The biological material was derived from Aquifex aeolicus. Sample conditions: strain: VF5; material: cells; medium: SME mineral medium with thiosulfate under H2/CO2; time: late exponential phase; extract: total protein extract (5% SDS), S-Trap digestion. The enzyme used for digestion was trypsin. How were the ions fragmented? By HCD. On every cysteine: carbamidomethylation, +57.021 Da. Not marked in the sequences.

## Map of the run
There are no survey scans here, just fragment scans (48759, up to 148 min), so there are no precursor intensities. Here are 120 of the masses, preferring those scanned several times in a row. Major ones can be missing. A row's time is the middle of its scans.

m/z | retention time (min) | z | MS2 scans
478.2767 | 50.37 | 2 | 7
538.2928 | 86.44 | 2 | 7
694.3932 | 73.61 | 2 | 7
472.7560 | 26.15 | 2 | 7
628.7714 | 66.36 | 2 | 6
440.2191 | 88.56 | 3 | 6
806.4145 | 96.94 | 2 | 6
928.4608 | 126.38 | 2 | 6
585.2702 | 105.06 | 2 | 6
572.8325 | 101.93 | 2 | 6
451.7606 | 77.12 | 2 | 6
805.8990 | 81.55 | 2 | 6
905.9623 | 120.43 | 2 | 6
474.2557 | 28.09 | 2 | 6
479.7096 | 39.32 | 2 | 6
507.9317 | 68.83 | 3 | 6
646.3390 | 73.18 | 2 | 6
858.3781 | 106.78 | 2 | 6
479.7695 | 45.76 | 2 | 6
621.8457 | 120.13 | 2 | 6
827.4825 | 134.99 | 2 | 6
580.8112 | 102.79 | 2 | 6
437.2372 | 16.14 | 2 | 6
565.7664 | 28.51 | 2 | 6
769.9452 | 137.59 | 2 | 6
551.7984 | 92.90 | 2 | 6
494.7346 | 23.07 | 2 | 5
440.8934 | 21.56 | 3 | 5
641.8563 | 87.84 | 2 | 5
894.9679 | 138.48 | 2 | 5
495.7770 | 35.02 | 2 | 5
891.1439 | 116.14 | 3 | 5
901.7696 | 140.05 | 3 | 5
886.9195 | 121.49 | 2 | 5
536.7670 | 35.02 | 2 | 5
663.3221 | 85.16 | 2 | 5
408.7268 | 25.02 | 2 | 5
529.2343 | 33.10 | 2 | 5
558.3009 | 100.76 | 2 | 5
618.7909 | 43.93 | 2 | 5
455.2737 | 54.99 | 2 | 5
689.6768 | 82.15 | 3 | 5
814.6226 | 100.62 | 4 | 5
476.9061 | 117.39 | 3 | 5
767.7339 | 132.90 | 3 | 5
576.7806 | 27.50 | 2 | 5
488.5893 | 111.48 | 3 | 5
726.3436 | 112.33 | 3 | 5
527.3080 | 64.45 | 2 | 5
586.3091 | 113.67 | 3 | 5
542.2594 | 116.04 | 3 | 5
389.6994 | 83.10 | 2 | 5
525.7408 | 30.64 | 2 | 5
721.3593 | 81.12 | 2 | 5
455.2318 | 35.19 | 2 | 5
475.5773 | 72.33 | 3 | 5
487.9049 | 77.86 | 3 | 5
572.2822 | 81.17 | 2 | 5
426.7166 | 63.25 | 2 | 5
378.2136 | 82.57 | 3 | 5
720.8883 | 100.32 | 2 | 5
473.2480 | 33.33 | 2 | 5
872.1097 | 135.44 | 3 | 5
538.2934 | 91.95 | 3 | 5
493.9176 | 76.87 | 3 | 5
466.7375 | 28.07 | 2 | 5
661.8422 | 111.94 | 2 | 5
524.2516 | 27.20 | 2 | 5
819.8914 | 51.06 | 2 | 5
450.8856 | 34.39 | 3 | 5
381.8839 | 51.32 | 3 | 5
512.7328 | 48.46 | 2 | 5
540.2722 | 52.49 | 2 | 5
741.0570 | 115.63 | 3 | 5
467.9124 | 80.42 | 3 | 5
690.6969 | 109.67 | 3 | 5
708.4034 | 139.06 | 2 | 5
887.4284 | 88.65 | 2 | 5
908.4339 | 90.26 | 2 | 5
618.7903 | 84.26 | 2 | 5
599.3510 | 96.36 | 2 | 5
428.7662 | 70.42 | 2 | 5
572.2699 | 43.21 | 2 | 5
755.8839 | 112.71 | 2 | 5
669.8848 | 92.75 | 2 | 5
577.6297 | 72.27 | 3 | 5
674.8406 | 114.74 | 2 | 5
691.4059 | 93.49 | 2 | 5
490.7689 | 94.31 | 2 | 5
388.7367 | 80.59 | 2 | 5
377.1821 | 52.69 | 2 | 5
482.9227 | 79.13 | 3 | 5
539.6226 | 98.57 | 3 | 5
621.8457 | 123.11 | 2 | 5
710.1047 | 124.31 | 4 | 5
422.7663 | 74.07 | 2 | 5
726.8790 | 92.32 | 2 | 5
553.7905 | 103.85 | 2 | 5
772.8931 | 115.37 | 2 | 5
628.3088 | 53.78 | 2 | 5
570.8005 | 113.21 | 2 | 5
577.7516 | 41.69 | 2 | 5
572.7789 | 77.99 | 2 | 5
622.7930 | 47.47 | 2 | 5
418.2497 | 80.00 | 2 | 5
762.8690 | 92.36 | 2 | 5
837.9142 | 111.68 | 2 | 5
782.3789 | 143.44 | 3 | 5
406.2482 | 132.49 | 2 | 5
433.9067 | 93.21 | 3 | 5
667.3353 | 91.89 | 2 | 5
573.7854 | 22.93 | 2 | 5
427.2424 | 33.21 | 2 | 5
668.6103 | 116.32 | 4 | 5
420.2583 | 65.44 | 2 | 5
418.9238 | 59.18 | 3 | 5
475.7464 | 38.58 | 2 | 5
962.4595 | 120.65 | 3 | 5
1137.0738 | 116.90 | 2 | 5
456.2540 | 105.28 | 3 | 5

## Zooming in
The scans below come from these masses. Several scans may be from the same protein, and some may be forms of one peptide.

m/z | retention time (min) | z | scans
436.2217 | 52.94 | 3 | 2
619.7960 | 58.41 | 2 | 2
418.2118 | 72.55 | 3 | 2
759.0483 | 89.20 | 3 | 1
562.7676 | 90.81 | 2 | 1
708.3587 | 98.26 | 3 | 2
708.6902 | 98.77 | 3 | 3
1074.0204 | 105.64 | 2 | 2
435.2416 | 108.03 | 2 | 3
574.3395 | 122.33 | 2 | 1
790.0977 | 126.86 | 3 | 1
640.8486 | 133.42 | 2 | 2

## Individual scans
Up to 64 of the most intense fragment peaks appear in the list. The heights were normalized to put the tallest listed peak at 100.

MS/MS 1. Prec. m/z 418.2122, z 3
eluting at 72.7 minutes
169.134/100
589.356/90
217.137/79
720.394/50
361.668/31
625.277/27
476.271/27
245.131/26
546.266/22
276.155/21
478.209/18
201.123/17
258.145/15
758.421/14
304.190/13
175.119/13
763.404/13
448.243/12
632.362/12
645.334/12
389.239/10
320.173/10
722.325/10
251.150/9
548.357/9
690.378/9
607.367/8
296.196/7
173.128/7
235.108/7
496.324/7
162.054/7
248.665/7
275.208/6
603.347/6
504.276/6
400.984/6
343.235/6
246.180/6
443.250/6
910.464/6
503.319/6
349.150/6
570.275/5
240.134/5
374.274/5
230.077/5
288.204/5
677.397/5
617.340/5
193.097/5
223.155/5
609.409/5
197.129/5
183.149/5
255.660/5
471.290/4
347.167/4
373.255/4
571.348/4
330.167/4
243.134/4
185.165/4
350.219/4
Putative peptide: LGGDFMEEVKK
Est. probability: 90%
Fragment ions:
  763.404 y6
  632.362 y5
  275.208 y2
  910.464 y7
  503.319 y4
  570.275 y10++
  374.274 y3
Likely interfering peptide: LMLSIEK [z=2] - b2 245.131, y2 276.155, y3 389.239, y4 476.271, y5 589.356, y6 720.394

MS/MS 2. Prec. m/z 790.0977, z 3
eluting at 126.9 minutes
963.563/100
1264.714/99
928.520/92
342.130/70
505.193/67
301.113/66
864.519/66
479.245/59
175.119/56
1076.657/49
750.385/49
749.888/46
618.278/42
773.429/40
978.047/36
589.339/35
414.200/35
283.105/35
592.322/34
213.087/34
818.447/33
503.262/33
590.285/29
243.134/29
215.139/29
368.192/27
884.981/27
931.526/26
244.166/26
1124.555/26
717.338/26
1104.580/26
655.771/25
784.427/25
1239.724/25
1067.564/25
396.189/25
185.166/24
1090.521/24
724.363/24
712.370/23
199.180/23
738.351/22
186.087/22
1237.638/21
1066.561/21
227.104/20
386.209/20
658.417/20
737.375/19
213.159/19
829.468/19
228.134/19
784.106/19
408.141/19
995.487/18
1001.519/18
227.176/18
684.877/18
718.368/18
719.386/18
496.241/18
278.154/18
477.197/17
Putative peptide: EGNLVAQAAHIPVHLGSMPLSVK
Est. probability: 90%
Fragment ions:
  1264.714 y12
  928.520 y18++
  301.113 b3
  978.047 y19++
  414.200 b4
  283.105 b3-H2O
  592.322 b12-H2O++
  818.447 y8
  215.139 y4-NH3++
  931.526 y9
  1104.580 b11
  784.427 prec-NH3+++
  396.189 b4-H2O
  712.370 b7
  784.106 prec-H2O+++
  719.386 b14++
  496.241 b5-NH3

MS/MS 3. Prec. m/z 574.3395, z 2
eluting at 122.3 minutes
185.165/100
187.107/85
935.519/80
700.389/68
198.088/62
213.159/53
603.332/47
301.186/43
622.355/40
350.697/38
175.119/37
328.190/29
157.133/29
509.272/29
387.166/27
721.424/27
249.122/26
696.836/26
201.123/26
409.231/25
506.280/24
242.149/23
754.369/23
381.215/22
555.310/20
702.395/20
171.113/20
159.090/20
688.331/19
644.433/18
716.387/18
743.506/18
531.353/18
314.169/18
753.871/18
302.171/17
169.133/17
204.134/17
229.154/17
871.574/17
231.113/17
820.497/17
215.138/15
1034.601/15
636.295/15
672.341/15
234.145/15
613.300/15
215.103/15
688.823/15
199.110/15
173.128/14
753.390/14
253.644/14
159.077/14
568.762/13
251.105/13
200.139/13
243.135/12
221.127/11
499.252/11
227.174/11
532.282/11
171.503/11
Putative peptide: IVDVVLGAFSK
Est. probability: 99%
Fragment ions:
  185.165 a2
  935.519 y9
  213.159 b2
  622.355 y6
  328.190 b3
  509.272 y5
  721.424 y7
  242.149 internal LGA
  381.215 y3
  314.169 internal VDV
  820.497 y8
  1034.601 y10
  234.145 y2

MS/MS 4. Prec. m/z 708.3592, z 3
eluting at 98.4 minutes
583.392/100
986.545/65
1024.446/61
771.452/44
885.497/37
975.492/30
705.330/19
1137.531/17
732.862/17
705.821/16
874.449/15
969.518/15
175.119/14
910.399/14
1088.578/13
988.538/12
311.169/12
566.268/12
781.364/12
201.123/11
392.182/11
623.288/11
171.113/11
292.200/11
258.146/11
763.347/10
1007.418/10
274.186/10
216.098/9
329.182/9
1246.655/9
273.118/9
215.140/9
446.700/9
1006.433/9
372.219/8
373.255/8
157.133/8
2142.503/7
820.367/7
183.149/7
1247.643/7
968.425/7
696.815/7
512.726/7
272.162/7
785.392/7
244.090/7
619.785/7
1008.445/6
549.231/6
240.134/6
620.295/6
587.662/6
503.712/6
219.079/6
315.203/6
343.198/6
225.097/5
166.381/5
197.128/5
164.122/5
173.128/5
Putative peptide: HSNNLGGTEGGITNGMPIVVR
Est. probability: 99%
Fragment ions:
  583.392 y5
  986.545 y9
  1024.446 b11
  771.452 y7
  885.497 y8
  705.330 b15++
  1137.531 b12
  969.518 y9-NH3
  175.119 y1
  910.399 b9
  311.169 internal ITN-H2O
  566.268 b5
  781.364 b8
  623.288 b6
  171.113 internal LG
  292.200 y5++
  763.347 b8-H2O
  1007.418 b11-NH3
  274.186 y2
  216.098 internal TN
  329.182 internal ITN
  273.118 internal TNG
  215.140 internal IT
  446.700 b9-H2O++
  1006.433 b11-H2O
  373.255 y3
  696.815 b15-NH3++
  512.726 b11++
  272.162 internal GIT
  244.090 internal EGG
  619.785 b13++
  225.097 b2
  197.128 internal IT-H2O

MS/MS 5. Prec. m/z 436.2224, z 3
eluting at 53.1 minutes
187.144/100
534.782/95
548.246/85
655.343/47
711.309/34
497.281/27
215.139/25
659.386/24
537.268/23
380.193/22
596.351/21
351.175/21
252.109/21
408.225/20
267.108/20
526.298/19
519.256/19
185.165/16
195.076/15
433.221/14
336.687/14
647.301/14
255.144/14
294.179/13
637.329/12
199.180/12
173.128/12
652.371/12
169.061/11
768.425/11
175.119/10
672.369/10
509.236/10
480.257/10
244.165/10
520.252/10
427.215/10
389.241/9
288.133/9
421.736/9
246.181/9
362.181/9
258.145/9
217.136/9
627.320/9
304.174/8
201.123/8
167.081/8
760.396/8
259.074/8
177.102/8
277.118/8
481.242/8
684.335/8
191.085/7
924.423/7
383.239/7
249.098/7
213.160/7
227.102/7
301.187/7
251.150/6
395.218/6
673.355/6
Putative peptide: RFEDYVNHVK
Est. probability: 99%
Fragment ions:
  548.246 b4
  711.309 b5
  497.281 y4
  596.351 y5
  351.175 internal VNH
  433.221 b3
  480.257 y4-NH3
  520.252 a4
  246.181 y2
  304.174 b2
  924.423 b7
  383.239 y3

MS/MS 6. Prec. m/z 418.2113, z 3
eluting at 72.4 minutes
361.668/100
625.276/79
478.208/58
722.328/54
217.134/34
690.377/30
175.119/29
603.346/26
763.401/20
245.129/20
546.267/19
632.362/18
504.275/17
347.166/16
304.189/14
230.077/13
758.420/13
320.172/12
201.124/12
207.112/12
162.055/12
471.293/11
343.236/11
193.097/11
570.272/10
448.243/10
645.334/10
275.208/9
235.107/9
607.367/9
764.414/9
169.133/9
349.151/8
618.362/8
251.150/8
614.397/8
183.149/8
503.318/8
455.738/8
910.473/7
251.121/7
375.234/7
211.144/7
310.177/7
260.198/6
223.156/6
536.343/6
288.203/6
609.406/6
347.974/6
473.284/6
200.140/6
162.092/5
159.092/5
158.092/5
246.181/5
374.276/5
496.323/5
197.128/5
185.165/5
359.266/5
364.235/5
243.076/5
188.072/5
Same precursor as scan 1 and at about the same time. Shared peaks include that scan's y2, y3, y4, y5, y6, y7 and y10++.
Putative peptide: LGGDFMEEVKK
Est. probability: 90%
Fragment ions:
  763.401 y6
  632.362 y5
  570.272 y10++
  275.208 y2
  503.318 y4
  455.738 y7++
  910.473 y7
  200.140 a3
  374.276 y3

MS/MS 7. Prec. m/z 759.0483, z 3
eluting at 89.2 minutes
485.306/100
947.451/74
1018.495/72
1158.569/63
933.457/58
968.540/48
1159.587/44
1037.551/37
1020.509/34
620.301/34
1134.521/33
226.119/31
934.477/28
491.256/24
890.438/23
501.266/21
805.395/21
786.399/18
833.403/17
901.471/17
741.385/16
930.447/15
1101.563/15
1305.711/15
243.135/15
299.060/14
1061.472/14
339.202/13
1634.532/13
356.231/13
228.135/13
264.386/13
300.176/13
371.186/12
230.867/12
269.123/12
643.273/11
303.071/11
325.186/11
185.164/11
Putative peptide: KGSVVDAEFPAGVAGGNVETSQR
Est. probability: 90%
Fragment ions:
  947.451 y9
  1018.495 y10
  1158.569 b12
  933.457 b9
  620.301 y5
  226.119 internal PAG
  934.477 b20-H2O++
  491.256 y4
  890.438 y8
  786.399 b8
  833.403 y7
  1101.563 b11
  228.135 internal AGV
  325.186 internal PAGV

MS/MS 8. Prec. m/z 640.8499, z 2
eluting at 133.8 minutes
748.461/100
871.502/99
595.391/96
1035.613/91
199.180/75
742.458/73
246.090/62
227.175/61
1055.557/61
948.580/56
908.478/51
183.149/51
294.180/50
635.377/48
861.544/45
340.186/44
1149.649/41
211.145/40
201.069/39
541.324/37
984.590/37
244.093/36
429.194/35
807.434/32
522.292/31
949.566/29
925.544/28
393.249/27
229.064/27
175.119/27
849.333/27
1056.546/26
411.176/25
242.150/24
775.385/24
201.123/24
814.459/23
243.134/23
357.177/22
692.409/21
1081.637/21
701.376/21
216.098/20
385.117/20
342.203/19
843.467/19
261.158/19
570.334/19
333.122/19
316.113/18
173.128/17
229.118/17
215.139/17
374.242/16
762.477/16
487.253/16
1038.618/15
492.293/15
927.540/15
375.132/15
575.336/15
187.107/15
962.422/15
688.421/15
Putative peptide: MNSSILLEVFK
Est. probability: 99%
Fragment ions:
  748.461 y6
  1035.613 y9
  246.090 b2
  948.580 y8
  294.180 y2
  635.377 y5
  861.544 y7
  1149.649 y10
  522.292 y4
  393.249 y3
  229.064 b2-NH3
  342.203 internal LEV
  333.122 b3
Likely interfering peptide: ISPLEFPPLIR [z=2] - y1 175.119, b2 201.123, y5 595.391, y6 742.458, y7 871.502, y8 984.590, y9 1081.637

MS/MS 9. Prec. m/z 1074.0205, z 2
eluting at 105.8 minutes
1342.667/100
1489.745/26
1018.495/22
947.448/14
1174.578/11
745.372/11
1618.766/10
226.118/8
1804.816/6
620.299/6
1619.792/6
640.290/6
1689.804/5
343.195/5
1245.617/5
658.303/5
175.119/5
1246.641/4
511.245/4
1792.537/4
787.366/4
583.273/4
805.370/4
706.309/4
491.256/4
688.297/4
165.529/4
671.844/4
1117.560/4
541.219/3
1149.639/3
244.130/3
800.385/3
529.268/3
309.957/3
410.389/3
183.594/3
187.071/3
Relative to scan 7, this peptide measures about 128.10 Da lighter. The peaks in common include scan 7's y4, y5, y9 and y10. Shifted by that mass: scan 7's b8 to 658.303 (b7 here), b9 to 805.370 (b8 here).
Putative peptide: GSVVDAEFPAGVAGGNVETSQR
Est. probability: 99%
Fragment ions:
  1342.667 y14
  1489.745 y15
  1018.495 y10
  947.448 y9
  1174.578 y12
  745.372 y15++
  1618.766 y16
  226.118 b3-H2O
  1804.816 y18
  620.299 y5
  640.290 b7-H2O
  1689.804 y17
  343.195 b4
  1245.617 y13
  658.303 b7
  175.119 y1
  511.245 b6-H2O
  787.366 b8-H2O
  805.370 b8
  491.256 y4
  671.844 y14++
  1117.560 y11
  244.130 b3
  529.268 b6
  187.071 internal DA

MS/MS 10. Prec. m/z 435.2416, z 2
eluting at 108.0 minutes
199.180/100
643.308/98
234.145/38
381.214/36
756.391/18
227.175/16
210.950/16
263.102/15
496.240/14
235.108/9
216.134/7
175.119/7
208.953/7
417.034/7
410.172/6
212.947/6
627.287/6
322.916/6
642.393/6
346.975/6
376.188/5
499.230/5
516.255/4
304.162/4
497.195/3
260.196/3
Putative peptide: LIFDFSK
Est. probability: 99%
Fragment ions:
  199.180 a2
  643.308 y5
  234.145 y2
  381.214 y3
  756.391 y6
  227.175 b2
  263.102 internal FD
  496.240 y4
  235.108 internal FS
  216.134 y2-H2O
  410.172 internal FDF
  376.188 internal IFD

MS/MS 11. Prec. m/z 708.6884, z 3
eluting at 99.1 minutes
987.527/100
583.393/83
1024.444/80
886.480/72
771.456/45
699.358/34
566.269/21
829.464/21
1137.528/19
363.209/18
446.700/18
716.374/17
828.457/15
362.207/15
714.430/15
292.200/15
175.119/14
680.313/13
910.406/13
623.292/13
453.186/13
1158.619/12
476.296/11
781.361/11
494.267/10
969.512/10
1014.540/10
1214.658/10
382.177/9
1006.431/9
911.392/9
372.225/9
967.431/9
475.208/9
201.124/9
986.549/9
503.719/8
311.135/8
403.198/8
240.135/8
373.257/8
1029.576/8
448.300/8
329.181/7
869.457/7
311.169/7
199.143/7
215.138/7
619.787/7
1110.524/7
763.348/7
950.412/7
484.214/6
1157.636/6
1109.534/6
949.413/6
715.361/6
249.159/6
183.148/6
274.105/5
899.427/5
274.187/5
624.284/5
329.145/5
Against scan 4, this peptide measures about 0.99 Da heavier. The peaks in common include scan 4's b12, b13++, y1, y2, y3, y5, y5++ and y7. Shifted by that mass: scan 4's y8 to 886.480, y9 to 987.527.
Putative peptide: HSNNLGGTEGGITN[+0.9840]GMPIVVR
Est. probability: 99%
Fragment ions:
  987.527 y9
  583.393 y5
  1024.444 b11
  886.480 y8
  771.456 y7
  566.269 b5
  1137.528 b12
  446.700 b9-H2O++
  714.430 y6
  292.200 y5++
  175.119 y1
  680.313 b7
  910.406 b9
  623.292 b6
  453.186 b4
  781.361 b8
  494.267 y9++
  969.512 y9-H2O
  1214.658 y12
  382.177 b8-H2O++
  1006.431 b11-H2O
  967.431 b10
  475.208 b10-H2O++
  503.719 b11-H2O++
  373.257 y3
  329.181 internal LGGT
  869.457 y8-NH3
  199.143 internal VV
  215.138 internal IT
  619.787 b13++
  763.348 b8-H2O
  950.412 b10-H2O isotope
  484.214 b10++
  1157.636 y11
  1109.534 a12
  949.413 b10-H2O
  274.105 internal TN[+0.9840]G
  274.187 y2

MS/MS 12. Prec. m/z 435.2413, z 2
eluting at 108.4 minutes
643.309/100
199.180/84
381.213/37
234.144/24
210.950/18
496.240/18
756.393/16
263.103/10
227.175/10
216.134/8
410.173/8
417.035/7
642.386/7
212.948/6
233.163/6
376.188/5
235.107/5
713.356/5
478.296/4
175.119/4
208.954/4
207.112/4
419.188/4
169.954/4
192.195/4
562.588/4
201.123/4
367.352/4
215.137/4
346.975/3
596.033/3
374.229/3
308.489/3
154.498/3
The same precursor as scan 10 and at about the same time. Shared peaks include that scan's b2, y2, y3, y4, y5 and y6.
Putative peptide: LIFDFSK
Est. probability: 99%
Fragment ions:
  643.309 y5
  199.180 a2
  381.213 y3
  234.144 y2
  496.240 y4
  756.393 y6
  263.103 internal FD
  227.175 b2
  216.134 y2-H2O
  410.173 internal FDF
  376.188 internal IFD
  235.107 internal FS
  207.112 internal FS-CO

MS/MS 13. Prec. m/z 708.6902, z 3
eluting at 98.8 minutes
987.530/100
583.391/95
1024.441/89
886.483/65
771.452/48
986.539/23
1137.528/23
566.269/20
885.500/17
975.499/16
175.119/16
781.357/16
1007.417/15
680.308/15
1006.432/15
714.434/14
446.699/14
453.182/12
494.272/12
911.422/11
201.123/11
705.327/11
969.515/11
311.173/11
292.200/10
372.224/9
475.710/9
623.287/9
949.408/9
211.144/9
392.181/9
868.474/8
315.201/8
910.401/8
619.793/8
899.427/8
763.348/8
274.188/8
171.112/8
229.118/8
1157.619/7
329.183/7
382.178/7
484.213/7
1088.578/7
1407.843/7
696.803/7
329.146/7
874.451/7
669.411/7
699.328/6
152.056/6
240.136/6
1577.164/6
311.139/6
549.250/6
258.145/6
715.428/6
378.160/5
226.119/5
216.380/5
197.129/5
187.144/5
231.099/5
The same precursor as scan 11 and at about the same time. Recurring here: that scan's y5, y5++, y6, y7, y8, y9, y9++ and y11.
Putative peptide: HSNNLGGTEGGITN[+0.9840]GMPIVVR
Est. probability: 95%
Fragment ions:
  987.530 y9
  583.391 y5
  1024.441 b11
  886.483 y8
  771.452 y7
  1137.528 b12
  566.269 b5
  175.119 y1
  781.357 b8
  1007.417 b11-NH3
  680.308 b7
  1006.432 b11-H2O
  714.434 y6
  446.699 b9-H2O++
  453.182 b4
  494.272 y9++
  969.515 y9-H2O
  292.200 y5++
  623.287 b6
  949.408 b10-H2O
  211.144 internal PI
  910.401 b9
  619.793 b13++
  763.348 b8-H2O
  274.188 y2
  171.112 internal LG
  1157.619 y11
  329.183 internal LGGT
  382.178 b8-H2O++
  484.213 b10++
  696.803 b15-H2O++
  549.250 b5-NH3
  231.099 internal TE

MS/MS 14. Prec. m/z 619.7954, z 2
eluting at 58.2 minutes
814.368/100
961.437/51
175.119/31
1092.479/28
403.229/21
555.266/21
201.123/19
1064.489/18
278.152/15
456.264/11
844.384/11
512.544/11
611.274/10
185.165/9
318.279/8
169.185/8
Putative peptide: RGELNEDFMK
Est. probability: 90%
Fragment ions:
  814.368 b7
  961.437 b8
  1092.479 b9
  1064.489 a9
  278.152 y2

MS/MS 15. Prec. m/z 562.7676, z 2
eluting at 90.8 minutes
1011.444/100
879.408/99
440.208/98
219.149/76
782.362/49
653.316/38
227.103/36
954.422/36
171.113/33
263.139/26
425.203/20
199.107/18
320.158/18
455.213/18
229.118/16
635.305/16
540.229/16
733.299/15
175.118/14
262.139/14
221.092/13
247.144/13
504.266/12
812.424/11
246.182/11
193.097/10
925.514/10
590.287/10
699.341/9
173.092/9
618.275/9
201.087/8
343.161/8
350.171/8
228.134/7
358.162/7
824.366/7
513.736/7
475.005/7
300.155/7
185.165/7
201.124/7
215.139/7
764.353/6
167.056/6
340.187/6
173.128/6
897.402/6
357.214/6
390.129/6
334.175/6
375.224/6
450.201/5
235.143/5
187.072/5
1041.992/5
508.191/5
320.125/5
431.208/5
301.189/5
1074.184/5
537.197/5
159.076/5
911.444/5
Against scan 6, the neutral mass is about 128.09 Da lighter. Shifted by that mass: scan 6's y3 to 246.182 (y2 here), y4 to 375.224 (y3 here), y5 to 504.266 (y4 here), y6 to 635.305 (y5 here).
Putative peptide: LGGDFMEEVK
Est. probability: 99%
Fragment ions:
  1011.444 y9
  954.422 y8
  171.113 b2
  229.118 internal EV
  635.305 y5
  504.266 y4
  246.182 y2
  618.275 y5-NH3
  343.161 b4
  228.134 b3
  358.162 internal EEV
  201.124 internal EV-CO
  897.402 y7
  357.214 y3-H2O
  390.129 internal MEE
  375.224 y3
  320.125 internal GDF

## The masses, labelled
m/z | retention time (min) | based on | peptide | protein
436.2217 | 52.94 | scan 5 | RFEDYVNHVK | aroC
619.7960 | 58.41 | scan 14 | RGELNEDFMK | hyuB
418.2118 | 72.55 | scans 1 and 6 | LGGDFMEEVKK | aroC
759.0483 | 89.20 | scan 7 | KGSVVDAEFPAGVAGGNVETSQR | hyuB
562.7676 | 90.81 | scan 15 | LGGDFMEEVK | aroC
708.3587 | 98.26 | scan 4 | HSNNLGGTEGGITNGMPIVVR | aroC
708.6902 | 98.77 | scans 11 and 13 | HSNNLGGTEGGITN[+0.9840]GMPIVVR | aroC
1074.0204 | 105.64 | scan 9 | GSVVDAEFPAGVAGGNVETSQR | hyuB
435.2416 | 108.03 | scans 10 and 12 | LIFDFSK | hyuB
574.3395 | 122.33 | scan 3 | IVDVVLGAFSK | hyuB
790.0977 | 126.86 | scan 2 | EGNLVAQAAHIPVHLGSMPLSVK | hyuB
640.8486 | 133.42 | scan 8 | MNSSILLEVFK | hyuB

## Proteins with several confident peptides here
- Scans 1, 4, 5, 6, 11, 13 and 15: 4 peptides of Chorismate synthase (aroC, O66493). These scans cover residues 297-317 and 376-396 of its 398 residues.
- Scans 2, 3, 7, 8, 9, 10, 12 and 14: 7 peptides of N-methylhydantoinase B (hyuB, O67754). These scans cover residues 1-11, 48-70, 155-164, 262-268 and 316-349 of its 521 residues.